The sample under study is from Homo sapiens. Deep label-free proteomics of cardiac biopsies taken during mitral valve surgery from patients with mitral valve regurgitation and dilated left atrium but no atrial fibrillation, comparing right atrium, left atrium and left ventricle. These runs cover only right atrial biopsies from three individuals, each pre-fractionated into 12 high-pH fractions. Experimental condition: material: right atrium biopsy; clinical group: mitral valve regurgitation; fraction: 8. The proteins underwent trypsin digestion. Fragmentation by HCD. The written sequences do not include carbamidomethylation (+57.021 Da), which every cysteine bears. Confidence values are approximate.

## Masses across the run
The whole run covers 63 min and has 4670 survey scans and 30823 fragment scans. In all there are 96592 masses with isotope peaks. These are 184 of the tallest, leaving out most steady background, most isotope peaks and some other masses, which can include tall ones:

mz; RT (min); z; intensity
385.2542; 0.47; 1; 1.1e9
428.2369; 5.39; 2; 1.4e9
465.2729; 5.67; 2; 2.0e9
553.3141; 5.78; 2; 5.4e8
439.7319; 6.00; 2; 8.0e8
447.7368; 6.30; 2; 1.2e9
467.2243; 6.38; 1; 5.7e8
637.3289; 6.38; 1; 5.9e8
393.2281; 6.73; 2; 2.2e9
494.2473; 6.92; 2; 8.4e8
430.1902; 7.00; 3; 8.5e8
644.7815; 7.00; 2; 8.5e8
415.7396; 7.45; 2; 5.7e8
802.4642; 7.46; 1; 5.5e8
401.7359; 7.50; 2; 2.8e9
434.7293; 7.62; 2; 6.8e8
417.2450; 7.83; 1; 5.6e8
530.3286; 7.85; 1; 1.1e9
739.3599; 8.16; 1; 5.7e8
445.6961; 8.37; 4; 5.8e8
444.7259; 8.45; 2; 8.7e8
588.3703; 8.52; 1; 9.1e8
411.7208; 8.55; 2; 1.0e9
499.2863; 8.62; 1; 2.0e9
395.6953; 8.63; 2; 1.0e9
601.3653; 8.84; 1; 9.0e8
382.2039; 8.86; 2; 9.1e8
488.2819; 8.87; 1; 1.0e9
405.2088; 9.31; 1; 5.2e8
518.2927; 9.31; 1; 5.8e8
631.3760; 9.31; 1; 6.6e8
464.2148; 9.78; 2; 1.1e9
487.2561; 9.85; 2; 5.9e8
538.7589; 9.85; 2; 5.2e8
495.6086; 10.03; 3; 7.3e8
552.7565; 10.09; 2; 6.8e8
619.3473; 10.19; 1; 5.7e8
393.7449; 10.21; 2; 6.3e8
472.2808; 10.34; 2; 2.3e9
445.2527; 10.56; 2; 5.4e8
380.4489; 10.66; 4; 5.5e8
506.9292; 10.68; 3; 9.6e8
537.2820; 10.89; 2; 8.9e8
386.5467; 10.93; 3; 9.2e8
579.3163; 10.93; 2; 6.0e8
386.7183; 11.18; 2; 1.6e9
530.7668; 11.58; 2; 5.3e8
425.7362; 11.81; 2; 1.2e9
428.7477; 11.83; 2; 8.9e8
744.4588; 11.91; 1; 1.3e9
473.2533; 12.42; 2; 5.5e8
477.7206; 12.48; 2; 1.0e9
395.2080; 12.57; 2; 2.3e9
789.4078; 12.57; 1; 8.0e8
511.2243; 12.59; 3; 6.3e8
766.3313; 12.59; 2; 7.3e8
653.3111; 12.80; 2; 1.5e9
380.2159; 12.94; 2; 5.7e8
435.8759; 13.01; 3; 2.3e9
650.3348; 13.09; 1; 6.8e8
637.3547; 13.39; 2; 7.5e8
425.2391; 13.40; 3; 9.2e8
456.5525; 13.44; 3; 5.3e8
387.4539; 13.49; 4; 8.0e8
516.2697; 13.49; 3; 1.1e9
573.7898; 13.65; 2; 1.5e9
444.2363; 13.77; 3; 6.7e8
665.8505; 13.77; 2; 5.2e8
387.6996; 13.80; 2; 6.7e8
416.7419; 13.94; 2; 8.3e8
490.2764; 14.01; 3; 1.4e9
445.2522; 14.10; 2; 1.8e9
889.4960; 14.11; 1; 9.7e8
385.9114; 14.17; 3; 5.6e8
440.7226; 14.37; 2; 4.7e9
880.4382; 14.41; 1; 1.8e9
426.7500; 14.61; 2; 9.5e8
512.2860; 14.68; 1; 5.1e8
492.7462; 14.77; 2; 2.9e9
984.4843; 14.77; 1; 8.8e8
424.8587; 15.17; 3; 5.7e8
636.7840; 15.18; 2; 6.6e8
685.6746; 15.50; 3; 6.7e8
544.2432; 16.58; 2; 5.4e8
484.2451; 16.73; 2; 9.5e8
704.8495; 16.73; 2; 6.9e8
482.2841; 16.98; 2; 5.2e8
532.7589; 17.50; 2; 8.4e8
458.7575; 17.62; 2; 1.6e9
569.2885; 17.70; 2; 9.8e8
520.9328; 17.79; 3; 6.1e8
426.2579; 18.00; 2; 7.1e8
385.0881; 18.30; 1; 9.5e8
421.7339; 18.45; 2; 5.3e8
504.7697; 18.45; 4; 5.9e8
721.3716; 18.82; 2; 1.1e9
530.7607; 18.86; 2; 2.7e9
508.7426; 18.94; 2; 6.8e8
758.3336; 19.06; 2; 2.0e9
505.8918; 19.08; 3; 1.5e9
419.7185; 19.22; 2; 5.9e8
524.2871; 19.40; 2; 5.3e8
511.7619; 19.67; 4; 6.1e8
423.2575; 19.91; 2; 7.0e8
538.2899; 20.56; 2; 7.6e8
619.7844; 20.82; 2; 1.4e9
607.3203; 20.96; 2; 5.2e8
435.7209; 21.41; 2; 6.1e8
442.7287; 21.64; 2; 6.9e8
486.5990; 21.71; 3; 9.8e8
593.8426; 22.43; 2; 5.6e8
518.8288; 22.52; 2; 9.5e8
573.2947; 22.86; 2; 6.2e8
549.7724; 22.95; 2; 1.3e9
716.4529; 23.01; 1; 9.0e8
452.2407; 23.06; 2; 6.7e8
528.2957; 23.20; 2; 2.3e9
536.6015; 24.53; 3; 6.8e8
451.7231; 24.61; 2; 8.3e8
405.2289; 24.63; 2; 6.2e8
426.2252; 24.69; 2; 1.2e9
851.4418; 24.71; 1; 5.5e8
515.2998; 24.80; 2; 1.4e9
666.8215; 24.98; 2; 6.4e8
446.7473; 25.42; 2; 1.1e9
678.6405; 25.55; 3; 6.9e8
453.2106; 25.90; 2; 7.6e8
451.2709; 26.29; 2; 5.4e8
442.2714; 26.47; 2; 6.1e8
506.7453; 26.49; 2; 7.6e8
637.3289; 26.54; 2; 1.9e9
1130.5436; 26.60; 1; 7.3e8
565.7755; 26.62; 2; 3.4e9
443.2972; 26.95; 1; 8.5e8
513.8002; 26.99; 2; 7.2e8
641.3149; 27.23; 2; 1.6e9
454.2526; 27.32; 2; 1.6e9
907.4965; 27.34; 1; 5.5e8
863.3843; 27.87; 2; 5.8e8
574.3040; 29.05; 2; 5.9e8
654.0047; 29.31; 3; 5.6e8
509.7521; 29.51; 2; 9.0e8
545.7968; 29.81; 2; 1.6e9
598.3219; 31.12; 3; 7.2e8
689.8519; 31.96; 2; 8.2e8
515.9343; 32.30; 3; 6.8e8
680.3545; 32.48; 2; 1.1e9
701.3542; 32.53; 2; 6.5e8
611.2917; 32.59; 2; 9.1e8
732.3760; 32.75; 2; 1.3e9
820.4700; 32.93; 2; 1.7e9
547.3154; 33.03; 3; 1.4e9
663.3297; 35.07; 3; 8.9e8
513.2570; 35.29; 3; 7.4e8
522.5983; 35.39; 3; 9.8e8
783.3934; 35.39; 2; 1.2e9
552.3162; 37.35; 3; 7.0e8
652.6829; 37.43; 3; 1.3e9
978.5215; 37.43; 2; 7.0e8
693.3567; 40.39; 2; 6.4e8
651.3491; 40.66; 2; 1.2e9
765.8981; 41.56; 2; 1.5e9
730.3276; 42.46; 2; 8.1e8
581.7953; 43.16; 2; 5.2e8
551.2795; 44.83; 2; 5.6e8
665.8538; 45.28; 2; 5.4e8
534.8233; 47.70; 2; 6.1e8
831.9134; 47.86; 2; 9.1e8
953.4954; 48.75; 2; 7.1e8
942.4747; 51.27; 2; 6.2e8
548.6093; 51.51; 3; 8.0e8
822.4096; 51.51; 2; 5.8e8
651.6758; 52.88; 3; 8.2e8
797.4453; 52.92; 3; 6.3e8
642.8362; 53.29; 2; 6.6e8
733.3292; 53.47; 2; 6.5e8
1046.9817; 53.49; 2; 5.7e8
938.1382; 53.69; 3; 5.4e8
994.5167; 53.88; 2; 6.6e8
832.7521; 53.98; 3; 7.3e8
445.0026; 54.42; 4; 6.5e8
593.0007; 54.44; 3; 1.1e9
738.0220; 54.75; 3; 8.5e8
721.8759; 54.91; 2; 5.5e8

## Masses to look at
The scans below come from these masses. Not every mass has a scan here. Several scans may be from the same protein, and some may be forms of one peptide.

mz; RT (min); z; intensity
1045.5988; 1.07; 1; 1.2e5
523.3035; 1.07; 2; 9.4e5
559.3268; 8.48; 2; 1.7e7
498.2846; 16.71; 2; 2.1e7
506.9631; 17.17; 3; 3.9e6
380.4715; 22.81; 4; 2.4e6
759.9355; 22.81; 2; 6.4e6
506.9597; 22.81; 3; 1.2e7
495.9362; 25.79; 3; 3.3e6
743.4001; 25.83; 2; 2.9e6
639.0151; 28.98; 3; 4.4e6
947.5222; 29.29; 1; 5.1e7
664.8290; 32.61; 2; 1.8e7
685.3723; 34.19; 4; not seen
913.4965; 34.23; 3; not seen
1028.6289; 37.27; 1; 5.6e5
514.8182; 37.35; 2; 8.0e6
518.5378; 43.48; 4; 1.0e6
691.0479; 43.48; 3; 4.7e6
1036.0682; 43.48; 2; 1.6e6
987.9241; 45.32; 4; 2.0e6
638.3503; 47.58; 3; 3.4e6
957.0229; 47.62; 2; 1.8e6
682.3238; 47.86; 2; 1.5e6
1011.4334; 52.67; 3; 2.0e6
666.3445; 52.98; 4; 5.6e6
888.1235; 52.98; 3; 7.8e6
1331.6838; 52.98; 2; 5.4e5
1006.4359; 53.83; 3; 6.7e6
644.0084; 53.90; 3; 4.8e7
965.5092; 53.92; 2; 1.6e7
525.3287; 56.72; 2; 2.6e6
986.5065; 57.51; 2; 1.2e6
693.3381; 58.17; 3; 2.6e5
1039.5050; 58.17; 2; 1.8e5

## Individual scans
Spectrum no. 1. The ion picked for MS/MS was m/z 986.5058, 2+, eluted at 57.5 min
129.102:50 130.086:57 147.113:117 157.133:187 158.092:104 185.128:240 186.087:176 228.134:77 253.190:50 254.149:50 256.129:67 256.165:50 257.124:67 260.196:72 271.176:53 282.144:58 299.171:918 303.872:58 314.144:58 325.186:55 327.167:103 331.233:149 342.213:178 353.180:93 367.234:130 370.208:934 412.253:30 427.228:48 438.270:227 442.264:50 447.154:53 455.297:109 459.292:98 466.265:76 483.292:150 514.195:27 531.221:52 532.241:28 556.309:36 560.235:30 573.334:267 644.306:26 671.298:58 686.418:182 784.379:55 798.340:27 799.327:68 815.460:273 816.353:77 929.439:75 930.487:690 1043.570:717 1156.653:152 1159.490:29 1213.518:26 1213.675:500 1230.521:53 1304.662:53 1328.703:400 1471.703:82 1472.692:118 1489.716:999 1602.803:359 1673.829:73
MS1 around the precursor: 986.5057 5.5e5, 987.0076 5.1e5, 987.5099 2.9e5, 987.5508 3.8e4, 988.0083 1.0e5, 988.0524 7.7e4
Best hit: no peptide assigned

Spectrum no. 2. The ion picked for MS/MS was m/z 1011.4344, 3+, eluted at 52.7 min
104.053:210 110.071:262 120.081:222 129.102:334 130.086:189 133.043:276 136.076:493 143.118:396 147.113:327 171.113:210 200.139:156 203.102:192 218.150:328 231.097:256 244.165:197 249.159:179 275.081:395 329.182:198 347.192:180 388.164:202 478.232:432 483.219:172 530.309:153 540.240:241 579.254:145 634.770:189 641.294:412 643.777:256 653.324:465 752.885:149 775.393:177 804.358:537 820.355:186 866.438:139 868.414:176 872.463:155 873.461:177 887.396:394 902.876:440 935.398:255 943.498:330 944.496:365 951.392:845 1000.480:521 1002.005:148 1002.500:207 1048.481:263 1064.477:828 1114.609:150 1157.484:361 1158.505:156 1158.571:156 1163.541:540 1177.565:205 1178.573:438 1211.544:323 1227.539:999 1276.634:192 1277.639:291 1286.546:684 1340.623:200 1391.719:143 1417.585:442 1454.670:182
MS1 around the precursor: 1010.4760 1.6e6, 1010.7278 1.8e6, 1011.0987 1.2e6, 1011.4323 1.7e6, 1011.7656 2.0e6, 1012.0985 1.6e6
Best hit: TEATHIGGTSSDEMCNLYIM[Oxidation]YYMEAK with an M+1 precursor
ID confidence: very strong, 99%
Source protein: Peptidyl-glycine alpha-amidating monooxygenase (PAM, P19021)
Peaks accounted for: y1 +K at 147.113, y2 +A at 218.150, y3 +E at 347.192, y4 +M at 478.232, y5 +Y at 641.294, y6 +Y at 804.358, y7 +M[Oxidation] at 951.392, y8 +I at 1064.477, y9 +Y at 1227.539, y10 +L at 1340.623, y11 +N at 1454.670, b2 +TE at 231.097, b5 +ATH at 540.240, b6 +I at 653.324, b9 +GGT at 868.414, b12(2+) +SSD at 579.254, b13 +E at 1286.546, b13(2+) at 643.777, b14 +M at 1417.585, b17(2+) +CNL at 902.876, y1-H2O at 129.102, y1-NH3 at 130.086, y2-H2O at 200.139, y3-H2O at 329.182, y7-CH4SO at 887.396, y8-CH4SO at 1000.480, y9-CH4SO at 1163.541, b13-H2O(2+) at 634.770, a2 at 203.102, internal-IG-CO at 143.118, internal-IG at 171.113, internal-CN at 275.081, internal-CNL at 388.164, immonium M at 104.053, immonium H at 110.071, immonium C(cam) at 133.043, immonium Y at 136.076

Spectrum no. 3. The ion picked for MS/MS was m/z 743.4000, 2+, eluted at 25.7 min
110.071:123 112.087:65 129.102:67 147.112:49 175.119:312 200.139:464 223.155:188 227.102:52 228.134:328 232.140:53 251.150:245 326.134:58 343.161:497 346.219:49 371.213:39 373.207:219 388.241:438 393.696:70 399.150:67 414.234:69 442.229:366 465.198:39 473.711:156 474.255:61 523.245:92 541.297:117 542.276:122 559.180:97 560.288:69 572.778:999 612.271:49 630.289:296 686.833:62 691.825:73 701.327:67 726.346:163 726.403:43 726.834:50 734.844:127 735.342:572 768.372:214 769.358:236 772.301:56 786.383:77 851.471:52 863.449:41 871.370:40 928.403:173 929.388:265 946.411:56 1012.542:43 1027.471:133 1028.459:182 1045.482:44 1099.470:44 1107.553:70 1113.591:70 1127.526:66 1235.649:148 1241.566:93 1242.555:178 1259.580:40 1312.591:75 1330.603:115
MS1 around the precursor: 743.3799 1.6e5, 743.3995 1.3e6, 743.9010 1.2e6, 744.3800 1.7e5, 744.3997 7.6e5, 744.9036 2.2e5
Best hit: HLKVEEYITPEK
ID confidence: strong, 90%
Source protein: Lipoyl synthase, mitochondrial (LIAS, O43766)
Peaks accounted for: y1 +K at 147.112, y3 +PE at 373.207, y4 +T at 474.255, y9 at 1107.553, y10 +K at 1235.649, b2 +HL at 251.150, b8 at 1012.542, b9 +T at 1113.591, y1-H2O at 129.102, a2 at 223.155, immonium H at 110.071

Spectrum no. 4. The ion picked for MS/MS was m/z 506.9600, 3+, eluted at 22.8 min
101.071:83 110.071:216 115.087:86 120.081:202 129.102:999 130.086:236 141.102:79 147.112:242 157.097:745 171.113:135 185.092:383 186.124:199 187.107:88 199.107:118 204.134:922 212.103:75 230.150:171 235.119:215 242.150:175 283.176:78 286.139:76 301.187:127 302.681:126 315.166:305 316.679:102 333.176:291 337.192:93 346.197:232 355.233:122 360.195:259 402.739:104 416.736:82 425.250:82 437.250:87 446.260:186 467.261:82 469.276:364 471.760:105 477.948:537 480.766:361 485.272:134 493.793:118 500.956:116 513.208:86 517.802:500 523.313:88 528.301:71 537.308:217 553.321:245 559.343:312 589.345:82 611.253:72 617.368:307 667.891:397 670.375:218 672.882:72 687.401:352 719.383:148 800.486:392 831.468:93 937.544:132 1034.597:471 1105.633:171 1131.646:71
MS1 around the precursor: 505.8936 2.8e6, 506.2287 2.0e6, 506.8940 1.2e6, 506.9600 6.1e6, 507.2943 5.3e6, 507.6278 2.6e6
Best hit: SPTKAPHLQLIEGK
ID confidence: very strong, 99%
Source protein: Band 4.1-like protein 2 (EPB41L2, O43491)
Peaks accounted for: y1 +K at 147.112, y2 +G at 204.134, y3 +E at 333.176, y4 +I at 446.260, y5 +L at 559.343, y6 +Q at 687.401, y7 +L at 800.486, y8 +H at 937.544, y8(2+) at 469.276, y9 +P at 1034.597, y9(2+) at 517.802, y10 +A at 1105.633, y10(2+) at 553.321, y11(2+) +K at 617.368, y12(2+) +T at 667.891, y13(3+) +P at 477.948, b2 +SP at 185.092, b3 +T at 286.139, b5 +KA at 485.272, b7 +PH at 719.383, b7(2+) at 360.195, b8(2+) +L at 416.736, b9(2+) +Q at 480.766, b10(2+) +L at 537.308, y1-H2O at 129.102, y1-NH3 at 130.086, y2-H2O at 186.124, y2-NH3 at 187.107, y3-H2O at 315.166, y6-NH3 at 670.375, b4-NH3(2+) at 199.107, b5-H2O at 467.261, b9-H2O(2+) at 471.760, b10-H2O(2+) at 528.301, a2 at 157.097, precursor-H2O(3+) at 500.956, internal-TK at 230.150, internal-PH at 235.119, internal-LQ at 242.150, internal-TKA-H2O at 283.176, internal-TKA at 301.187, internal-LQL at 355.233, internal-PHLQL at 589.345, immonium Q at 101.071, immonium H at 110.071

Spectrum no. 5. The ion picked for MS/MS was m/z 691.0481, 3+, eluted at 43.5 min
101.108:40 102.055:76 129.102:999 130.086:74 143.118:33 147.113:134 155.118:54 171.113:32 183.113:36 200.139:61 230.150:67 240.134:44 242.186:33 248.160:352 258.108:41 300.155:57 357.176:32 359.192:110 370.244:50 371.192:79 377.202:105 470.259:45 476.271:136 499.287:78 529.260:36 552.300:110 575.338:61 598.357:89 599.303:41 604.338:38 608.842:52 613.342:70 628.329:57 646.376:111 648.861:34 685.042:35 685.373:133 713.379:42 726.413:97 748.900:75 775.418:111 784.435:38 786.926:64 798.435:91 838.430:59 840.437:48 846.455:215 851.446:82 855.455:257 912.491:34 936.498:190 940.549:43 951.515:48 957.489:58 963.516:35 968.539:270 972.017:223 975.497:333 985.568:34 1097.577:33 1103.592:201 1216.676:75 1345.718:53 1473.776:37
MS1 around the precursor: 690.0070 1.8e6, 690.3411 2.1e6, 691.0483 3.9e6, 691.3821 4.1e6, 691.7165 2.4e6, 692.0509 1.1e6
Best hit: KAGIEVQEIKEAEAVVETK
ID confidence: very strong, 99%
Source protein: Peptidyl-glycine alpha-amidating monooxygenase (PAM, P19021)
Peaks accounted for: y1 +K at 147.113, y2 +T at 248.160, y3 +E at 377.202, y4 +V at 476.271, y5 +V at 575.338, y6 +A at 646.376, y7 +E at 775.418, y8 +A at 846.455, y9 +E at 975.497, y10 +K at 1103.592, y10(2+) at 552.300, y11 +I at 1216.676, y11(2+) at 608.842, y12 +E at 1345.718, y13 +Q at 1473.776, y14(2+) +V at 786.926, y15(2+) +E at 851.446, y17(2+) +GI at 936.498, y18(2+) +A at 972.017, b2 +KA at 200.139, b4 +GI at 370.244, b5 +E at 499.287, b6 +V at 598.357, b7 +Q at 726.413, b8 +E at 855.455, b9 +I at 968.539, b11(2+) +KE at 613.342, b12(2+) +A at 648.861, b13(2+) +E at 713.379, b14(2+) +A at 748.900, b15(2+) +V at 798.435, b17(2+) +VE at 912.491, y1-H2O at 129.102, y1-NH3 at 130.086, y2-H2O at 230.150, y3-H2O at 359.192, y9-H2O at 957.489, b2-NH3 at 183.113, b3-NH3 at 240.134, b8-NH3 at 838.430, b9-NH3 at 951.515, b11-H2O(2+) at 604.338, a1 at 101.108, a9 at 940.549, precursor-H2O(3+) at 685.042, precursor-NH3(3+) at 685.373, internal-GI-CO at 143.118, internal-GI at 171.113, internal-IK at 242.186, internal-QE at 258.108, internal-GIE at 300.155, internal-EVQ at 357.176, internal-QEI at 371.192, internal-IEVQ at 470.259, immonium E at 102.055

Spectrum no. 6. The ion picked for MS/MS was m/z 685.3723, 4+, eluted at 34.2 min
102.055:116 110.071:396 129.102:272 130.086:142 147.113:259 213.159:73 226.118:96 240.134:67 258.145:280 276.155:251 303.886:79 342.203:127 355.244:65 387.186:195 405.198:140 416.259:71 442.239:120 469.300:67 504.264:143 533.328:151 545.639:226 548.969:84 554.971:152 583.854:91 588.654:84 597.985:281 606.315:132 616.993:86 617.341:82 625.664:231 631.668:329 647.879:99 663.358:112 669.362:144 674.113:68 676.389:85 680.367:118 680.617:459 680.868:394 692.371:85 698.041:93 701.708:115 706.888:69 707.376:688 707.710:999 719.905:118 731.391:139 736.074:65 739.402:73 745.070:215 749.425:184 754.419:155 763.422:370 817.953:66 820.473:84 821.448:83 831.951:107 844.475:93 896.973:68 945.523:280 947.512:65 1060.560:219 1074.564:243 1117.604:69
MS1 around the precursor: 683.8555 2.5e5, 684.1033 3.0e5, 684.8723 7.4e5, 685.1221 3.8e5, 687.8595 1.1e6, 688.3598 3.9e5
Best hit: RRITPLSLQTQGSSHETLNIVEEK with an M+2 precursor
ID confidence: very strong, 99%
Source protein: Band 4.1-like protein 2 (EPB41L2, O43491)
Peaks accounted for: y1 +K at 147.113, y2 +E at 276.155, y3 +E at 405.198, y4 +V at 504.264, y6 +NI at 731.391, y7 +L at 844.475, y8 +T at 945.523, y9 +E at 1074.564, y10(2+) +H at 606.315, b8(2+) at 469.300, b9(2+) +Q at 533.328, b10(2+) +T at 583.854, b11(2+) +Q at 647.879, b12(2+) +G at 676.389, b13(2+) +S at 719.905, b14(2+) +S at 763.422, b15(2+) +H at 831.951, b15(3+) at 554.971, b16(3+) +E at 597.985, b17(3+) +T at 631.668, b18(3+) +L at 669.362, b19(2+) +N at 1060.560, b19(3+) at 707.376, b20(3+) +I at 745.070, y1-H2O at 129.102, y1-NH3 at 130.086, y2-H2O at 258.145, y3-H2O at 387.186, b14-H2O(2+) at 754.419, precursor-H2O(4+) at 680.367, precursor-NH3(4+) at 680.617, internal-IV at 213.159, internal-IVE at 342.203, immonium E at 102.055, immonium H at 110.071, precursor-NH3(4+) M+1 at 680.868, b19(3+) M+1 at 707.710

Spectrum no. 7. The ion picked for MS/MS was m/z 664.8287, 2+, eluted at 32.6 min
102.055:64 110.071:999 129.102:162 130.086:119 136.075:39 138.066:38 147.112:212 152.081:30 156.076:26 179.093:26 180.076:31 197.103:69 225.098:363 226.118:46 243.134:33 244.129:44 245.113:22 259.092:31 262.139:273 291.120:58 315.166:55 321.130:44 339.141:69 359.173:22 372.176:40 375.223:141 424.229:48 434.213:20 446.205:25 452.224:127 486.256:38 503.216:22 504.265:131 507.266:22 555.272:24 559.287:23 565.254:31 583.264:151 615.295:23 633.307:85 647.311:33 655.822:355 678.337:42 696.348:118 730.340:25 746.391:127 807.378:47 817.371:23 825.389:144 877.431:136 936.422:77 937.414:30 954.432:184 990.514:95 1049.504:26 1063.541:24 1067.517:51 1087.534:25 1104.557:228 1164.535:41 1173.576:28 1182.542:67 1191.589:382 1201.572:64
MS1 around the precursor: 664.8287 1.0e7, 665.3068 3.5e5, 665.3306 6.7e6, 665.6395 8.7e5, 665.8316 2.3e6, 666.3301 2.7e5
Best hit: HSNLMLEELDK
ID confidence: very strong, 99%
Source protein: Band 4.1-like protein 2 (EPB41L2, O43491)
Peaks accounted for: y1 +K at 147.112, y2 +D at 262.139, y3 +L at 375.223, y4 +E at 504.265, y5 +E at 633.307, y6 +L at 746.391, y7 +M at 877.431, y8 +L at 990.514, y9 +N at 1104.557, y10 +S at 1191.589, b2 +HS at 225.098, b3 +N at 339.141, b4 +L at 452.224, b5 +M at 583.264, b6 +L at 696.348, b7 +E at 825.389, b8 +E at 954.432, b9 +L at 1067.517, b10 +D at 1182.542, y1-H2O at 129.102, y1-NH3 at 130.086, y2-H2O at 244.129, y2-NH3 at 245.113, y4-H2O at 486.256, y5-H2O at 615.295, y9-NH3 at 1087.534, y10-H2O at 1173.576, b3-H2O at 321.130, b4-H2O at 434.213, b5-H2O at 565.254, b6-H2O at 678.337, b7-H2O at 807.378, b8-H2O at 936.422, b8-NH3 at 937.414, b9-H2O at 1049.504, b10-H2O at 1164.535, a2 at 197.103, a4 at 424.229, a5 at 555.272, precursor-H2O(2+) at 655.822, internal-LE at 243.134, internal-EE at 259.092, internal-SNL at 315.166, internal-NLM at 359.173, internal-LEE at 372.176, internal-SNLM at 446.205, internal-MLEE at 503.216, immonium E at 102.055, immonium H at 110.071

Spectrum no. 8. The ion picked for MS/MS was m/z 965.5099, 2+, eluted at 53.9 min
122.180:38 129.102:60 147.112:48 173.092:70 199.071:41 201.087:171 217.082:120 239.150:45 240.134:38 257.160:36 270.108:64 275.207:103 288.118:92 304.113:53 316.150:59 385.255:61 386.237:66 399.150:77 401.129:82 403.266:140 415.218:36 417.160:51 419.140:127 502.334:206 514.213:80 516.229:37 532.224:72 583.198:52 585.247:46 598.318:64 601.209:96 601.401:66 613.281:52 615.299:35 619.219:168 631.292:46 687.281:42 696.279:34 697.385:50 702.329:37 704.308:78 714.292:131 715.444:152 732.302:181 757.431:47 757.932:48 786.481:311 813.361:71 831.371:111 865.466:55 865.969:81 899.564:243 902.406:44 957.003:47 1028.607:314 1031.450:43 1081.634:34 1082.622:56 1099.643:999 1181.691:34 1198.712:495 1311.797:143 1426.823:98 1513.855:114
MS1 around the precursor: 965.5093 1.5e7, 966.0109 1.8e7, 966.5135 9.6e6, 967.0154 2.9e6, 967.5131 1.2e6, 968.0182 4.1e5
Best hit: AESESDLVAEIANVVQKK
ID confidence: very strong, 99%
Source protein: Peptidyl-glycine alpha-amidating monooxygenase (PAM, P19021)
Peaks accounted for: y1 +K at 147.112, y2 +K at 275.207, y3 +Q at 403.266, y4 +V at 502.334, y5 +V at 601.401, y6 +N at 715.444, y7 +A at 786.481, y8 +I at 899.564, y9 +E at 1028.607, y10 +A at 1099.643, y11 +V at 1198.712, y12 +L at 1311.797, y13 +D at 1426.823, y14 +S at 1513.855, y14(2+) at 757.431, y16(2+) +SE at 865.466, b2 +AE at 201.087, b3 +S at 288.118, b4 +E at 417.160, b6 +SD at 619.219, b7 +L at 732.302, b8 +V at 831.371, b9 +A at 902.406, b10 +E at 1031.450, y1-H2O at 129.102, y3-H2O at 385.255, y3-NH3 at 386.237, y10-H2O at 1081.634, y10-NH3 at 1082.622, y11-NH3 at 1181.691, b3-H2O at 270.108, b4-H2O at 399.150, b6-H2O at 601.209, b7-H2O at 714.292, b8-H2O at 813.361, a2 at 173.092, a7 at 704.308, precursor-NH3(2+) at 957.003, internal-ES-H2O at 199.071, internal-ES at 217.082, internal-QK at 257.160, internal-SES at 304.113, internal-SDL at 316.150, internal-SDLV at 415.218, internal-SESD at 419.140, y14(2+) M+1 at 757.932, y16(2+) M+1 at 865.969

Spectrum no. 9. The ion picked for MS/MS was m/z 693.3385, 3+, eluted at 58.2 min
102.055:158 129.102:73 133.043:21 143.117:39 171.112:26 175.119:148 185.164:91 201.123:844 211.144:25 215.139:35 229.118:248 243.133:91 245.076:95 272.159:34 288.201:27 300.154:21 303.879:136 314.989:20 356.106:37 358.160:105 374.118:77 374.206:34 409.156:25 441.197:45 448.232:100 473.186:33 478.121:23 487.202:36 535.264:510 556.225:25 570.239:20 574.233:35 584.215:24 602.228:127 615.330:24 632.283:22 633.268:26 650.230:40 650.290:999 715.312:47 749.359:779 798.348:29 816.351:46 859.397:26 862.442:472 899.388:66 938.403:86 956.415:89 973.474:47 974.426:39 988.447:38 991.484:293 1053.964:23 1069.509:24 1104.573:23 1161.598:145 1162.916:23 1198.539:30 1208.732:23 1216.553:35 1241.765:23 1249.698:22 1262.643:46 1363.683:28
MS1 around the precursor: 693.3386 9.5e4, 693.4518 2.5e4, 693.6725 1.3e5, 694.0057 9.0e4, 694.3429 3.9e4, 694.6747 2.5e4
Best hit: DIEDELTTGLELVDSCIR
ID confidence: very strong, 99%
Source protein: Catenin delta-2 (CTNND2, Q9UQB3)
Peaks accounted for: y1 +R at 175.119, y2 +I at 288.201, y3 +C at 448.232, y4 +S at 535.264, y5 +D at 650.290, y6 +V at 749.359, y7 +L at 862.442, y8 +E at 991.484, y9 +L at 1104.573, y10 +G at 1161.598, y11 +T at 1262.643, y12 +T at 1363.683, b2 +DI at 229.118, b3 +E at 358.160, b4 +D at 473.186, b5 +E at 602.228, b6 +L at 715.312, b9 +TTG at 974.426, b11 +LE at 1216.553, y5-H2O at 632.283, y5-NH3 at 633.268, y8-H2O at 973.474, b5-H2O at 584.215, b7-H2O at 798.348, b8-H2O at 899.388, b9-H2O at 956.415, b10-H2O at 1069.509, b11-H2O at 1198.539, a2 at 201.123, a5 at 574.233, internal-GL-CO at 143.117, internal-GL at 171.112, internal-LT at 215.139, internal-IE at 243.133, internal-ED at 245.076, internal-TGL at 272.159, internal-GLE at 300.154, internal-EDE-H2O at 356.106, internal-EDE at 374.118, internal-IEDE at 487.202, immonium E at 102.055, immonium C(cam) at 133.043

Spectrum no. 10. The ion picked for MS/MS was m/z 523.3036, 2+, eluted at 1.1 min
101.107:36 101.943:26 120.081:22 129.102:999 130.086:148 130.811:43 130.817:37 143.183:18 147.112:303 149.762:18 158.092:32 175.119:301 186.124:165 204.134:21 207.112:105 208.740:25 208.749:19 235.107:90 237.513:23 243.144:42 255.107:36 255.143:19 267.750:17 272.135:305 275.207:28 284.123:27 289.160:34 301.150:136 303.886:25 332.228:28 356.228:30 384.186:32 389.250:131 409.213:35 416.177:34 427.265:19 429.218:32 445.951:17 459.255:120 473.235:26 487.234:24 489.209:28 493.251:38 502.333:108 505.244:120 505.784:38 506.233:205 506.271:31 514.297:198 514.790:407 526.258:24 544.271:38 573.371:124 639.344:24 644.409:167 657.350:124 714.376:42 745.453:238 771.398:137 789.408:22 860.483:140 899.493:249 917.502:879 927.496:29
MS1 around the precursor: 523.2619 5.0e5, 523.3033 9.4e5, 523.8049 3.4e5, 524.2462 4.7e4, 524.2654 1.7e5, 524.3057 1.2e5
Best hit: KGDTAALGGKK
ID confidence: very strong, 99%
Source protein: Protein canopy homolog 3 (CNPY3, Q9BT09)
Peaks accounted for: y1 +K at 147.112, y2 +K at 275.207, y3 +G at 332.228, y4 +G at 389.250, y5 +L at 502.333, y6 +A at 573.371, y7 +A at 644.409, y8 +T at 745.453, y9 +D at 860.483, y10 +G at 917.502, y10(2+) at 459.255, b2 +KG at 186.124, b3 +D at 301.150, b5 +TA at 473.235, b6 +A at 544.271, b7 +L at 657.350, b8 +G at 714.376, b9 +G at 771.398, b10 +K at 899.493, y1-H2O at 129.102, y1-NH3 at 130.086, b3-NH3 at 284.123, b4-H2O at 384.186, b6-H2O at 526.258, b7-H2O at 639.344, a1 at 101.107, precursor-H2O(2+) at 514.297, precursor-NH3(2+) at 514.790, internal-GGK at 243.144, internal-LGGK at 356.228

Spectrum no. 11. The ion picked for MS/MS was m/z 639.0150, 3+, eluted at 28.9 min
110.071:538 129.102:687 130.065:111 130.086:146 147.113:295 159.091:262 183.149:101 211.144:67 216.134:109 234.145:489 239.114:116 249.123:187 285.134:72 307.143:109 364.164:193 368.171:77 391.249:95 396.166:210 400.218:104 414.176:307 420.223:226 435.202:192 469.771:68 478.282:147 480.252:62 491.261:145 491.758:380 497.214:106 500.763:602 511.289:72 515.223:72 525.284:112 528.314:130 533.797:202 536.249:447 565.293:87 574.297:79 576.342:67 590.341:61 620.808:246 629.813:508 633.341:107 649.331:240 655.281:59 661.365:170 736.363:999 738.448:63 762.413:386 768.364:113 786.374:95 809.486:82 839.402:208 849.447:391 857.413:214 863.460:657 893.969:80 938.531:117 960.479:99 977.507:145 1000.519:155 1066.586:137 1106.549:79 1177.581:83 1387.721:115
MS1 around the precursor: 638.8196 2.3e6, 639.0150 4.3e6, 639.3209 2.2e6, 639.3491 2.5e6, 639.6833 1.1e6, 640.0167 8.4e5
Best hit: no reliable match

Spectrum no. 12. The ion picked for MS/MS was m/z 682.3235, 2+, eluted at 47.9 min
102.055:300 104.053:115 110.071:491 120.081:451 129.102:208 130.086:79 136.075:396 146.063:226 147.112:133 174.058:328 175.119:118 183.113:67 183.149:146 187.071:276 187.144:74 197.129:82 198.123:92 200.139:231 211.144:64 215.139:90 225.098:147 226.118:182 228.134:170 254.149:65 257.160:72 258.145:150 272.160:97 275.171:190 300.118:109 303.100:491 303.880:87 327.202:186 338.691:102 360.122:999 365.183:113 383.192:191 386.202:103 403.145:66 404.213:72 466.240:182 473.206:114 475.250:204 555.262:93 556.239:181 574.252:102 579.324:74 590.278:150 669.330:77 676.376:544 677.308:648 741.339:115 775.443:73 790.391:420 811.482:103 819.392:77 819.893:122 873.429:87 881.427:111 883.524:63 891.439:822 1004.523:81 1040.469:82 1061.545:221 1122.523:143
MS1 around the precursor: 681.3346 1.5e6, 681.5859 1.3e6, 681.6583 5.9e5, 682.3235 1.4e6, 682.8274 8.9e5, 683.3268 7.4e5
Best hit: [Acetyl]-MEGLTLSDAEQK
ID confidence: very strong, 99%
Source protein: RalBP1-associated Eps domain-containing protein 1 (REPS1, Q96D71)
Peaks accounted for: y1 +K at 147.112, y2 +Q at 275.171, y3 +E at 404.213, y4 +A at 475.250, y5 +D at 590.278, y6 +S at 677.308, y7 +L at 790.391, y8 +T at 891.439, y9 +L at 1004.523, y10 +G at 1061.545, b1 +[Acetyl]-M at 174.058, b2 +E at 303.100, b3 +G at 360.122, b4 +L at 473.206, b5 +T at 574.252, y1-H2O at 129.102, y1-NH3 at 130.086, y2-H2O at 257.160, y2-NH3 at 258.145, y3-H2O at 386.202, y8-H2O at 873.429, b5-H2O at 556.239, b6-H2O at 669.330, a1 at 146.063, internal-EG at 187.071, internal-LT-CO at 187.144, internal-LT-H2O at 197.129, internal-LT at 215.139, internal-GLT-H2O at 254.149, internal-GLT at 272.160, internal-SDAE at 403.145, immonium E at 102.055, immonium M at 104.053

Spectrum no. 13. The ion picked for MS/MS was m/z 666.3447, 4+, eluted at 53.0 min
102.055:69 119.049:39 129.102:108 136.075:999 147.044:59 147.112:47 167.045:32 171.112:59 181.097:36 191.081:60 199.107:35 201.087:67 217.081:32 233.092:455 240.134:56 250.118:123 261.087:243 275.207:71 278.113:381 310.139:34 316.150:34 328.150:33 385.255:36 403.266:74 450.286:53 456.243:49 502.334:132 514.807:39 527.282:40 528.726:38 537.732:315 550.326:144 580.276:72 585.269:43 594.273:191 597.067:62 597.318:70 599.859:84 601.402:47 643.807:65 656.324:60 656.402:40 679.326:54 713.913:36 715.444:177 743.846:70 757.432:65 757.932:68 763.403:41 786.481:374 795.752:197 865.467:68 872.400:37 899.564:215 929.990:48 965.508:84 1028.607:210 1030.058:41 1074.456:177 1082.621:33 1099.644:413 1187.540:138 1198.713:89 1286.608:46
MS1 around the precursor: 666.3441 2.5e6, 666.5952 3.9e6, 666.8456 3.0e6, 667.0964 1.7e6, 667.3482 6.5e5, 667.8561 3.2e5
Compared with scan 8, the neutral mass is about 732.34 Da heavier. The peaks in common include that scan's y6, y7, y8, y9, y10, y11, y14(2+) and y16(2+).
Best hit: YNPTEKAESESDLVAEIANVVQKK
ID confidence: very strong, 99%
Source protein: Peptidyl-glycine alpha-amidating monooxygenase (PAM, P19021)
Peaks accounted for: y1 +K at 147.112, y2 +K at 275.207, y3 +Q at 403.266, y4 +V at 502.334, y5 +V at 601.402, y6 +N at 715.444, y7 +A at 786.481, y8 +I at 899.564, y8(2+) at 450.286, y9 +E at 1028.607, y9(2+) at 514.807, y10 +A at 1099.644, y10(2+) at 550.326, y11 +V at 1198.713, y11(2+) at 599.859, y12(2+) +L at 656.402, y13(2+) +D at 713.913, y14(2+) +S at 757.432, y16(2+) +SE at 865.467, y17(2+) +E at 929.990, y18(2+) +A at 965.508, y21(3+) +TEK at 763.403, y22(3+) +P at 795.752, y22(4+) at 597.067, b2 +YN at 278.113, y1-H2O at 129.102, y3-H2O at 385.255, y10-NH3 at 1082.621, b2-NH3 at 261.087, a2 at 250.118, internal-VA at 171.112, internal-PT-H2O at 181.097, internal-PT at 199.107, internal-AE at 201.087, internal-ES at 217.081, internal-PTE-H2O at 310.139, internal-SDL at 316.150, internal-PTE at 328.150, internal-PTEK at 456.243, internal-PTEKA at 527.282, internal-PTEKAE at 656.324, immonium E at 102.055, immonium Y at 136.075, y22(4+) M+1 at 597.318, y14(2+) M+1 at 757.932

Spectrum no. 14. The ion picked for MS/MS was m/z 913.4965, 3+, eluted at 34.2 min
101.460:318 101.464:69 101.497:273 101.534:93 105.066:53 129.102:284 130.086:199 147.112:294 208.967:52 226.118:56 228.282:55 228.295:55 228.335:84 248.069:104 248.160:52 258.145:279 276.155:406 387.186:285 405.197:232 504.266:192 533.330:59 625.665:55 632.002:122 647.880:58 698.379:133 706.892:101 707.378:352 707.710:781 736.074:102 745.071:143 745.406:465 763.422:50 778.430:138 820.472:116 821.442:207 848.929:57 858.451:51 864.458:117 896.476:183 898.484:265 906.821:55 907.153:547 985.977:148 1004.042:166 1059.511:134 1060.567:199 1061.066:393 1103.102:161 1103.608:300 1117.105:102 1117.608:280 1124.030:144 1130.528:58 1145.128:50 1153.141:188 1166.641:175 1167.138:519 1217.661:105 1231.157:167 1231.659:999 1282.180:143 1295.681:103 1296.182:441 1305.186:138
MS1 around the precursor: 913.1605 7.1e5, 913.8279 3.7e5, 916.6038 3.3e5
Best hit: RRITPLSLQTQGSSHETLNIVEEK with an M+2 precursor
ID confidence: strong, 90%
Source protein: Band 4.1-like protein 2 (EPB41L2, O43491)
Peaks accounted for: y1 +K at 147.112, y2 +E at 276.155, y3 +E at 405.197, y4 +V at 504.266, b9(2+) at 533.330, b11(2+) +TQ at 647.880, b14(2+) +GSS at 763.422, b16(2+) +HE at 896.476, b19(2+) +TLN at 1060.567, b20(2+) +I at 1117.105, b21(2+) +V at 1166.641, b22(2+) +E at 1231.157, b23(2+) +E at 1295.681, y1-H2O at 129.102, y1-NH3 at 130.086, y2-H2O at 258.145, y3-H2O at 387.186, y23-NH3(2+) at 1282.180, precursor-H2O(3+) at 906.821, precursor-NH3(3+) at 907.153, b19(2+) M+1 at 1061.066, b20(2+) M+1 at 1117.608, b21(2+) M+1 at 1167.138, b22(2+) M+1 at 1231.659, b23(2+) M+1 at 1296.182

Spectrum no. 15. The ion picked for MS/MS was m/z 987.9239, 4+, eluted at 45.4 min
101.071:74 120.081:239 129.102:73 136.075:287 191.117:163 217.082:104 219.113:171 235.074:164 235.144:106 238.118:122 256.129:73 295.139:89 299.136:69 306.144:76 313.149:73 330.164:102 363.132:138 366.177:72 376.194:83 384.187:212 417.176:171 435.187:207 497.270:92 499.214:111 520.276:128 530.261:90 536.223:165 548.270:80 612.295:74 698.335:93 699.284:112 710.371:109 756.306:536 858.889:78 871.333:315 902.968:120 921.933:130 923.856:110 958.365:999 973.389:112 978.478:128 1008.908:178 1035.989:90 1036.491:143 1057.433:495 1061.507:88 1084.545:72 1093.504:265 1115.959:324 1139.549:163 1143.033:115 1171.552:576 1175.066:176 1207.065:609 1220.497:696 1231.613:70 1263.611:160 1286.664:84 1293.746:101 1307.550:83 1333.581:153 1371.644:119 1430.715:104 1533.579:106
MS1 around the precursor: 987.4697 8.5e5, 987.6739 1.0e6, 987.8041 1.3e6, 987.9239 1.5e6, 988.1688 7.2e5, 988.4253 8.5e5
Best hit: SM[Oxidation]QPGSDQNHFCQPTDVAVDPGTGAIYVSDGYCNSR with an M+2 precursor
ID confidence: strong, 90%
Source protein: Peptidyl-glycine alpha-amidating monooxygenase (PAM, P19021)
Peaks accounted for: y3 +NSR at 376.194, y4 +C at 536.223, y5 +Y at 699.284, y6 +G at 756.306, y7 +D at 871.333, y8 +S at 958.365, y9 +V at 1057.433, y10 +Y at 1220.497, y11 +I at 1333.581, y16(2+) at 858.889, b2 +SM[Oxidation] at 235.074, b3 +Q at 363.132, b13 at 1533.579, b16(2+) +PTD at 923.856, b17(2+) +V at 973.389, b18(2+) +A at 1008.908, b20(2+) +VD at 1115.959, b25(2+) at 1307.550, b3-CH4SO at 299.136, internal-TD at 217.082, internal-PGT-H2O at 238.118, internal-PGT at 256.129, internal-PGTG at 313.149, internal-PGTGA at 384.187, internal-PGTGAI at 497.270, immonium Q at 101.071, immonium F at 120.081, immonium Y at 136.075

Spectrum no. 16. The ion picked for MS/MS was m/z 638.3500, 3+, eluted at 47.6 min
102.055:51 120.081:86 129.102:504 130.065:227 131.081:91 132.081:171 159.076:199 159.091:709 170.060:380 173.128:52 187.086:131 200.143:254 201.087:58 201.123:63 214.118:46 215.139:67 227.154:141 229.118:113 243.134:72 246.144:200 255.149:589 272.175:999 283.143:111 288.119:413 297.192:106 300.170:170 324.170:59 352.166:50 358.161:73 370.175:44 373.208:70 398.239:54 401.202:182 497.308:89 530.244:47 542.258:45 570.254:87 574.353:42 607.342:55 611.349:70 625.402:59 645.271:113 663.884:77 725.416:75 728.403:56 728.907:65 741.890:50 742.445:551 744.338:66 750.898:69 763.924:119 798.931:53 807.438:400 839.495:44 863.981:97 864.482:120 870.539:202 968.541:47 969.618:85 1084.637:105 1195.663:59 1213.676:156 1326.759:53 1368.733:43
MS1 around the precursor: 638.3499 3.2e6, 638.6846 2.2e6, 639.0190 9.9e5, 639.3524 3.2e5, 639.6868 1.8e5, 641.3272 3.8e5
Best hit: WLSAEIEDVKPAKTVNI
ID confidence: very strong, 99%
Source protein: NADH dehydrogenase [ubiquinone] 1 alpha subcomplex subunit 9, mitochondrial (NDUFA9, Q16795)
Peaks accounted for: y2 +NI at 246.144, y5 +KTV at 574.353, y7 +PA at 742.445, y8 +K at 870.539, y10 +DV at 1084.637, y11 +E at 1213.676, y11(2+) at 607.342, y12 +I at 1326.759, y12(2+) at 663.884, y13(2+) +E at 728.403, y14(2+) +A at 763.924, y15(2+) +S at 807.438, y16(2+) +L at 863.981, b2 +WL at 300.170, y2-NH3 at 229.118, y7-NH3 at 725.416, y11-H2O at 1195.663, y15-NH3(2+) at 798.931, a2 at 272.175, internal-SA-CO at 131.081, internal-SA at 159.076, internal-LS-CO at 173.128, internal-AE at 201.087, internal-LS at 201.123, internal-VN at 214.118, internal-EI-CO at 215.139, internal-EI at 243.134, internal-SAE at 288.119, internal-KPA at 297.192, internal-IED at 358.161, internal-PAKT at 398.239, internal-LSAE at 401.202, internal-PAKTV at 497.308, internal-PAKTVN at 611.349, immonium E at 102.055, immonium W at 159.091, y13(2+) M+1 at 728.907, y16(2+) M+1 at 864.482

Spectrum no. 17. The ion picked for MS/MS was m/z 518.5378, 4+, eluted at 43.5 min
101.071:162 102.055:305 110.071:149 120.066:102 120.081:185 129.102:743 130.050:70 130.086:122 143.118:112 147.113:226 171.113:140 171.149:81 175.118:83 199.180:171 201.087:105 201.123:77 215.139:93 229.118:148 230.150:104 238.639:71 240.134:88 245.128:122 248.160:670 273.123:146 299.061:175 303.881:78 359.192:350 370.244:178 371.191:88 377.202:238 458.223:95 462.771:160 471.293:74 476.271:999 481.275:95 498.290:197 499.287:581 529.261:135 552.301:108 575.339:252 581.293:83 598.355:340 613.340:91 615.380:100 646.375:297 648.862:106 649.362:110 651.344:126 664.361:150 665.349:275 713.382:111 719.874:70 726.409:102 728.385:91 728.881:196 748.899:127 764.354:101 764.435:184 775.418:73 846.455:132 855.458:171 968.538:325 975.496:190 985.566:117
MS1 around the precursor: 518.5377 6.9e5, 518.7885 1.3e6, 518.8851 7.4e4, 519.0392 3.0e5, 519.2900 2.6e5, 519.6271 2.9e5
Same neutral mass as scan 5, at another charge and at about the same time. The peaks in common include scan 5's y3, y4, y5, y6, y7, y8, y9 and y10(2+).
Best hit: KAGIEVQEIKEAEAVVETK
ID confidence: very strong, 99%
Source protein: Peptidyl-glycine alpha-amidating monooxygenase (PAM, P19021)
Peaks accounted for: y1 +K at 147.113, y2 +T at 248.160, y3 +E at 377.202, y4 +V at 476.271, y4(2+) at 238.639, y5 +V at 575.339, y6 +A at 646.375, y7 +E at 775.418, y8 +A at 846.455, y9 +E at 975.496, y10(2+) +K at 552.301, b4 at 370.244, b5 +E at 499.287, b6 +V at 598.355, b7 +Q at 726.409, b8 +E at 855.458, b9 +I at 968.538, b11(2+) +KE at 613.340, b12(2+) +A at 648.862, b13(2+) +E at 713.382, b14(2+) +A at 748.899, y1-H2O at 129.102, y1-NH3 at 130.086, y2-H2O at 230.150, y3-H2O at 359.192, y12-H2O(2+) at 664.361, y13-H2O(2+) at 728.385, y13-NH3(2+) at 728.881, b3-NH3 at 240.134, b3-H2O(2+) at 120.081, b5-H2O at 481.275, a5 at 471.293, internal-GI-CO at 143.118, internal-GI at 171.113, internal-EA at 201.087, internal-EV-CO at 201.123, internal-EV at 229.118, internal-QEI at 371.191, internal-KEAE at 458.223, immonium Q at 101.071, immonium E at 102.055, b12(2+) M+1 at 649.362

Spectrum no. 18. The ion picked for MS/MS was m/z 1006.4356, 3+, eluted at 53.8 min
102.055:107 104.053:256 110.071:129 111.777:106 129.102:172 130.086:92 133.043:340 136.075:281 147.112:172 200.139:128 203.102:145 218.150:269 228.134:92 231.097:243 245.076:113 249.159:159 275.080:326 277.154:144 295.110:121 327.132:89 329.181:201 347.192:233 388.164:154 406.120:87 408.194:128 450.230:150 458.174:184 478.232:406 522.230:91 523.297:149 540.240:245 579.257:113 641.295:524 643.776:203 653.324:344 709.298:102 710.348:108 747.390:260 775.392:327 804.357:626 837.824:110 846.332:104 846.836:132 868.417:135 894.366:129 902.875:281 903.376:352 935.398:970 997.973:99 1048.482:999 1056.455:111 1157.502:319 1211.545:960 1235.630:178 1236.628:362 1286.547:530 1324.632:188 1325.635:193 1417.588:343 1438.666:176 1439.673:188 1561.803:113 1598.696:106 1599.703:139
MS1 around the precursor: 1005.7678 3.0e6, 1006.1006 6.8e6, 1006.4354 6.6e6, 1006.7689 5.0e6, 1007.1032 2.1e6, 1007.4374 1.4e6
Best hit: TEATHIGGTSSDEMCNLYIMYYMEAK with an M+2 precursor
ID confidence: very strong, 99%
Source protein: Peptidyl-glycine alpha-amidating monooxygenase (PAM, P19021)
Peaks accounted for: y1 +K at 147.112, y2 +A at 218.150, y3 +E at 347.192, y4 +M at 478.232, y5 +Y at 641.295, y6 +Y at 804.357, y7 +M at 935.398, y8 +I at 1048.482, y9 +Y at 1211.545, y10 +L at 1324.632, y11 +N at 1438.666, y12 +C at 1598.696, b2 +TE at 231.097, b5 +ATH at 540.240, b6 +I at 653.324, b7 +G at 710.348, b9 +GT at 868.417, b12 +SSD at 1157.502, b12(2+) at 579.257, b13 +E at 1286.547, b13(2+) at 643.776, b14 +M at 1417.588, b14(2+) at 709.298, b16(2+) +CN at 846.332, b17(2+) +L at 902.875, y1-H2O at 129.102, y1-NH3 at 130.086, y2-H2O at 200.139, y3-H2O at 329.181, b5-H2O at 522.230, b16-NH3(2+) at 837.824, b17-NH3(2+) at 894.366, a2 at 203.102, internal-NL at 228.134, internal-DE at 245.076, internal-LY-CO at 249.159, internal-CN at 275.080, internal-LY at 277.154, internal-MY at 295.110, internal-YY at 327.132, internal-CNL at 388.164, internal-MCN at 406.120, internal-YIM at 408.194, internal-MYY at 458.174, immonium E at 102.055, immonium M at 104.053, immonium H at 110.071, immonium C(cam) at 133.043, immonium Y at 136.075, b16(2+) M+1 at 846.836, b17(2+) M+1 at 903.376, y10 M+1 at 1325.635, y11 M+1 at 1439.673, y12 M+1 at 1599.703

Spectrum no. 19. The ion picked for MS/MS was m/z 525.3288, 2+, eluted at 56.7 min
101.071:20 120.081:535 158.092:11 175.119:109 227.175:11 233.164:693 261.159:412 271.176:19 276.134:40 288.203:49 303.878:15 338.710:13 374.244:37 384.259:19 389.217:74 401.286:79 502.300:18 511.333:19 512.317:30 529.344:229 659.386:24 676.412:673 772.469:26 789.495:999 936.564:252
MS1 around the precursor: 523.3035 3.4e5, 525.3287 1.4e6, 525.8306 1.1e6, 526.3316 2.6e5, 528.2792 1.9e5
Best hit: LFLFQLLR
ID confidence: very strong, 99%
Source protein: Cyclin-dependent kinase 14 (CDK14, O94921) (or a close relative)
Peaks accounted for: y1 +R at 175.119, y2 +L at 288.203, y3 +L at 401.286, y4 +Q at 529.344, y5 +F at 676.412, y5(2+) at 338.710, y6 +L at 789.495, y7 +F at 936.564, b2 +LF at 261.159, b3 +L at 374.244, y1-NH3 at 158.092, y2-NH3 at 271.176, y3-NH3 at 384.259, y4-H2O at 511.333, y4-NH3 at 512.317, y5-NH3 at 659.386, y6-NH3 at 772.469, a2 at 233.164, internal-LL at 227.175, internal-FQ at 276.134, internal-LFQ at 389.217, internal-LFQL at 502.300, immonium Q at 101.071, immonium F at 120.081

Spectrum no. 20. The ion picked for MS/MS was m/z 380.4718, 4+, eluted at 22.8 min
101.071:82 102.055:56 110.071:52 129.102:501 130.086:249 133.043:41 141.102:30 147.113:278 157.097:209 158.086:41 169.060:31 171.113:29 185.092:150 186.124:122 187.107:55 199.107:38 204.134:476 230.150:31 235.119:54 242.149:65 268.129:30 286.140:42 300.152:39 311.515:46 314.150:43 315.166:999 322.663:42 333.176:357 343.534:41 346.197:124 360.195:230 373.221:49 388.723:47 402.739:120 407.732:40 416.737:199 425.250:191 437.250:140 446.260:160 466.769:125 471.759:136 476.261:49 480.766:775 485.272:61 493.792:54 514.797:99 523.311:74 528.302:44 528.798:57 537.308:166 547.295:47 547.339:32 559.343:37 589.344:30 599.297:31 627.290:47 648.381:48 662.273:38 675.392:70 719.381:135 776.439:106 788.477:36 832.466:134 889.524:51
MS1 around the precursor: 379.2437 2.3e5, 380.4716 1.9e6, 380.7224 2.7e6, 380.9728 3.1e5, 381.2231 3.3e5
Same neutral mass as scan 4, at another charge and at about the same time. Shared peaks include scan 4's b8(2+), b9(2+), b10(2+), y1, y2, y3, y4 and y5.
Best hit: SPTKAPHLQLIEGK
ID confidence: very strong, 99%
Source protein: Band 4.1-like protein 2 (EPB41L2, O43491)
Peaks accounted for: y1 +K at 147.113, y2 +G at 204.134, y3 +E at 333.176, y4 +I at 446.260, y5 +L at 559.343, b2 +SP at 185.092, b3 +T at 286.140, b5 +KA at 485.272, b7 +PH at 719.381, b7(2+) at 360.195, b8 +L at 832.466, b8(2+) at 416.737, b9(2+) +Q at 480.766, b10(2+) +L at 537.308, y1-H2O at 129.102, y1-NH3 at 130.086, y2-H2O at 186.124, y2-NH3 at 187.107, y3-H2O at 315.166, y3-H2O(2+) at 158.086, b3-H2O at 268.129, b4-NH3(2+) at 199.107, b8-H2O(2+) at 407.732, b9-H2O(2+) at 471.759, b10-H2O(2+) at 528.302, b10-NH3(2+) at 528.798, a2 at 157.097, internal-TK at 230.150, internal-PH at 235.119, internal-LQ at 242.149, internal-IEG at 300.152, internal-PHLQ at 476.261, internal-PHLQL at 589.344, immonium Q at 101.071, immonium E at 102.055, immonium H at 110.071

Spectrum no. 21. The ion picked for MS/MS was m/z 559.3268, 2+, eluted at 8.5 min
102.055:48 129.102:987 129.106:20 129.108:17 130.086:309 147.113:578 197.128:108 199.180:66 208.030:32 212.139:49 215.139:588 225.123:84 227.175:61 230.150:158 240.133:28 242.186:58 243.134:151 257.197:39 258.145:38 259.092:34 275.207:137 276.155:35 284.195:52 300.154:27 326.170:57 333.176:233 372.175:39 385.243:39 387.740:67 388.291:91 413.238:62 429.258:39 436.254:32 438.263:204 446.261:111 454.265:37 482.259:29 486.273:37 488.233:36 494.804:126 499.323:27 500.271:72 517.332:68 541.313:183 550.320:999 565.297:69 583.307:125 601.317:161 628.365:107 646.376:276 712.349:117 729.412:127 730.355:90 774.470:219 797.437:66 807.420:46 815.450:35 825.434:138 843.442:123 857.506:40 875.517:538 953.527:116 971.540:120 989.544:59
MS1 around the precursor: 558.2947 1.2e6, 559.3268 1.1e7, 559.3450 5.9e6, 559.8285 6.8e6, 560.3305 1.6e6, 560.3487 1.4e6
Best hit: ELTKEELKK
ID confidence: very strong, 99%
Source protein: Isoform 3 of Aspartyl/asparaginyl beta-hydroxylase (ASPH, Q12797-3)
Peaks accounted for: y1 +K at 147.113, y2 +K at 275.207, y3 +L at 388.291, y4 +E at 517.332, y5 +E at 646.376, y6 +K at 774.470, y6(2+) at 387.740, y7 +T at 875.517, y7(2+) at 438.263, y8(2+) +L at 494.804, b2 +EL at 243.134, b5 +TKE at 601.317, b6 +E at 730.355, b7 +L at 843.442, b8 +K at 971.540, b8(2+) at 486.273, y1-H2O at 129.102, y1-NH3 at 130.086, y2-H2O at 257.197, y4-H2O at 499.323, y5-H2O at 628.365, y7-H2O at 857.506, y7-H2O(2+) at 429.258, b2-H2O at 225.123, b3-H2O at 326.170, b4-H2O at 454.265, b5-H2O at 583.307, b6-H2O at 712.349, b7-H2O at 825.434, b8-H2O at 953.527, a1 at 102.055, a2 at 215.139, a7 at 815.450, precursor-H2O(2+) at 550.320, internal-TK-H2O at 212.139, internal-TK at 230.150, internal-KE-H2O at 240.133, internal-LK at 242.186, internal-KE at 258.145, internal-EE at 259.092, internal-EEL at 372.175, internal-TKEE at 488.233, internal-KEEL at 500.271

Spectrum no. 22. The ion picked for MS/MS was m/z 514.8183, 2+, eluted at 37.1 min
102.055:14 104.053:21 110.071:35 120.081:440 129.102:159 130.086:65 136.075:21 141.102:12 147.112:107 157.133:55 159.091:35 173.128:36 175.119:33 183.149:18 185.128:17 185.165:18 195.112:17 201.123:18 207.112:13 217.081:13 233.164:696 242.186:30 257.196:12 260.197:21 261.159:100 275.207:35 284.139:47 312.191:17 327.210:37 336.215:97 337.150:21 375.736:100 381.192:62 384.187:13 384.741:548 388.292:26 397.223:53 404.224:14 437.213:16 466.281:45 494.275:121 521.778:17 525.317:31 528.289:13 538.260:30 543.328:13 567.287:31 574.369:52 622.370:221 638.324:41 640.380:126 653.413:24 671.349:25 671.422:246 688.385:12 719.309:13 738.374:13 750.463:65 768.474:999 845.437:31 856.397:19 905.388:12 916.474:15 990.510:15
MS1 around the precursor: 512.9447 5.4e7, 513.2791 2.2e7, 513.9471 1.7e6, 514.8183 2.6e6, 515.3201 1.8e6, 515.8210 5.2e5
Best hit: FIPPWLKK
ID confidence: very strong, 99%
Source protein: Band 4.1-like protein 2 (EPB41L2, O43491)
Peaks accounted for: y1 +K at 147.112, y2 +K at 275.207, y3 +L at 388.292, y4 +W at 574.369, y5 +P at 671.422, y5(2+) at 336.215, y6 +P at 768.474, y6(2+) at 384.741, b2 +FI at 261.159, y1-H2O at 129.102, y1-NH3 at 130.086, y2-H2O at 257.196, a2 at 233.164, internal-PP at 195.112, internal-LK at 242.186, internal-PW at 284.139, internal-PPW at 381.192, internal-PWL at 397.223, internal-IPPW at 494.275, internal-PWLK at 525.317, internal-PPWLK at 622.370, immonium F at 120.081, immonium W at 159.091

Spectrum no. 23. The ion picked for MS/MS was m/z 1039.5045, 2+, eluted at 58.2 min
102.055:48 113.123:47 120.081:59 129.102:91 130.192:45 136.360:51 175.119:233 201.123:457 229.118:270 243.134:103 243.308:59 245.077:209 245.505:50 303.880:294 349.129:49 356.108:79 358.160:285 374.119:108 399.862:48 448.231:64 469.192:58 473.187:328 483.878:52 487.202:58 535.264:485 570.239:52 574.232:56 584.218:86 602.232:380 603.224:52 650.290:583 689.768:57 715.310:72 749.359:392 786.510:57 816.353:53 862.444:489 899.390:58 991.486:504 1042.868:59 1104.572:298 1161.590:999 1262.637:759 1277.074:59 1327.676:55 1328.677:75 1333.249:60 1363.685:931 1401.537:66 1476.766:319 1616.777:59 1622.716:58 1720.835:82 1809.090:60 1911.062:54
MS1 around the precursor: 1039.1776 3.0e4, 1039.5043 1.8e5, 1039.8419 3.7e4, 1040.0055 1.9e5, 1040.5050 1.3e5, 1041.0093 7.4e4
The same neutral mass as scan 9, in a different charge state and at about the same time. The peaks in common include that scan's y5, y6, y7, y8, y9, y10, y11 and y12.
Best hit: DIEDELTTGLELVDSCIR
ID confidence: very strong, 99%
Source protein: Catenin delta-2 (CTNND2, Q9UQB3)
Peaks accounted for: y1 +R at 175.119, y3 +CI at 448.231, y4 +S at 535.264, y5 +D at 650.290, y6 +V at 749.359, y7 +L at 862.444, y8 +E at 991.486, y9 +L at 1104.572, y10 +G at 1161.590, y11 +T at 1262.637, y12 +T at 1363.685, y13 +L at 1476.766, y15 +DE at 1720.835, b2 +DI at 229.118, b3 +E at 358.160, b4 +D at 473.187, b5 +E at 602.232, b6 +L at 715.310, b7 +T at 816.353, b5-H2O at 584.218, b8-H2O at 899.390, a2 at 201.123, a5 at 574.232, internal-IE at 243.134, internal-ED at 245.077, internal-EDE-H2O at 356.108, internal-EDE at 374.119, internal-IEDE at 487.202, immonium E at 102.055

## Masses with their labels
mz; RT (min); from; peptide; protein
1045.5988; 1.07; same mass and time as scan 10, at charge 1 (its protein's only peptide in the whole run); KGDTAALGGKK; CNPY3 (rests on one peptide)
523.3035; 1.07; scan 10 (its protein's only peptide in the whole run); KGDTAALGGKK; CNPY3 (rests on one peptide)
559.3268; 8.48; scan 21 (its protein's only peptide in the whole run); ELTKEELKK; ASPH (rests on one peptide)
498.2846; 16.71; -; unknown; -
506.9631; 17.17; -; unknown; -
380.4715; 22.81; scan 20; SPTKAPHLQLIEGK; EPB41L2
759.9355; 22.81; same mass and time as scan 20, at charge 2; SPTKAPHLQLIEGK; EPB41L2
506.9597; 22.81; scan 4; SPTKAPHLQLIEGK; EPB41L2
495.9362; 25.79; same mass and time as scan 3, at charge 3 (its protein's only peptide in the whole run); HLKVEEYITPEK; LIAS (rests on one peptide)
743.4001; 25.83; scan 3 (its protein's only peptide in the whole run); HLKVEEYITPEK; LIAS (rests on one peptide)
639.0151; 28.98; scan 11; unknown; -
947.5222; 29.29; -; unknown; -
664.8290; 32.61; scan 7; HSNLMLEELDK; EPB41L2
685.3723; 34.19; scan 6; RRITPLSLQTQGSSHETLNIVEEK with an M+2 precursor; EPB41L2
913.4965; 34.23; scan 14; RRITPLSLQTQGSSHETLNIVEEK with an M+2 precursor; EPB41L2
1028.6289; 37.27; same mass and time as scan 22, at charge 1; FIPPWLKK; EPB41L2
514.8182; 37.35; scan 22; FIPPWLKK; EPB41L2
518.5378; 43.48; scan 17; KAGIEVQEIKEAEAVVETK; PAM
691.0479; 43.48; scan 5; KAGIEVQEIKEAEAVVETK; PAM
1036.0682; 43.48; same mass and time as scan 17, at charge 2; KAGIEVQEIKEAEAVVETK; PAM
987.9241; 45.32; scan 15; SM[Oxidation]QPGSDQNHFCQPTDVAVDPGTGAIYVSDGYCNSR with an M+2 precursor; PAM
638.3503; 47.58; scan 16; WLSAEIEDVKPAKTVNI; NDUFA9
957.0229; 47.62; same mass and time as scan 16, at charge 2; WLSAEIEDVKPAKTVNI; NDUFA9
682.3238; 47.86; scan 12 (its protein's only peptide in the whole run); [Acetyl]-MEGLTLSDAEQK; REPS1 (rests on one peptide)
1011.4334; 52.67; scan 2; TEATHIGGTSSDEMCNLYIM[Oxidation]YYMEAK with an M+1 precursor; PAM
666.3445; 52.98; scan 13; YNPTEKAESESDLVAEIANVVQKK; PAM
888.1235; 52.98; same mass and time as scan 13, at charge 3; YNPTEKAESESDLVAEIANVVQKK; PAM
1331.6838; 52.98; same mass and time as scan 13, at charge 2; YNPTEKAESESDLVAEIANVVQKK; PAM
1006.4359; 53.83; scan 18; TEATHIGGTSSDEMCNLYIMYYMEAK with an M+2 precursor; PAM
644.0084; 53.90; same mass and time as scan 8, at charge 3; AESESDLVAEIANVVQKK; PAM
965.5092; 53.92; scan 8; AESESDLVAEIANVVQKK; PAM
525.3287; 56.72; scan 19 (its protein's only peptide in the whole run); LFLFQLLR; CDK14 (or a close relative) (rests on one peptide)
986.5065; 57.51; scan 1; unknown; -
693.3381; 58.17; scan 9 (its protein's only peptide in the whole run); DIEDELTTGLELVDSCIR; CTNND2 (rests on one peptide)
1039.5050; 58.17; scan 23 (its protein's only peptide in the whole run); DIEDELTTGLELVDSCIR; CTNND2 (rests on one peptide)

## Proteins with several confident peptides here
- Scans 2, 5, 8, 13, 15, 17 and 18: 5 peptides of Peptidyl-glycine alpha-amidating monooxygenase (PAM, P19021). These scans cover residues 296-321, 410-433, 620-655 and 819-837 of its 973 residues.
- Scans 4, 6, 7, 14, 20 and 22: 4 peptides of Band 4.1-like protein 2 (EPB41L2, O43491). These scans cover residues 77-84, 598-611, 626-636 and 670-693 of its 1005 residues.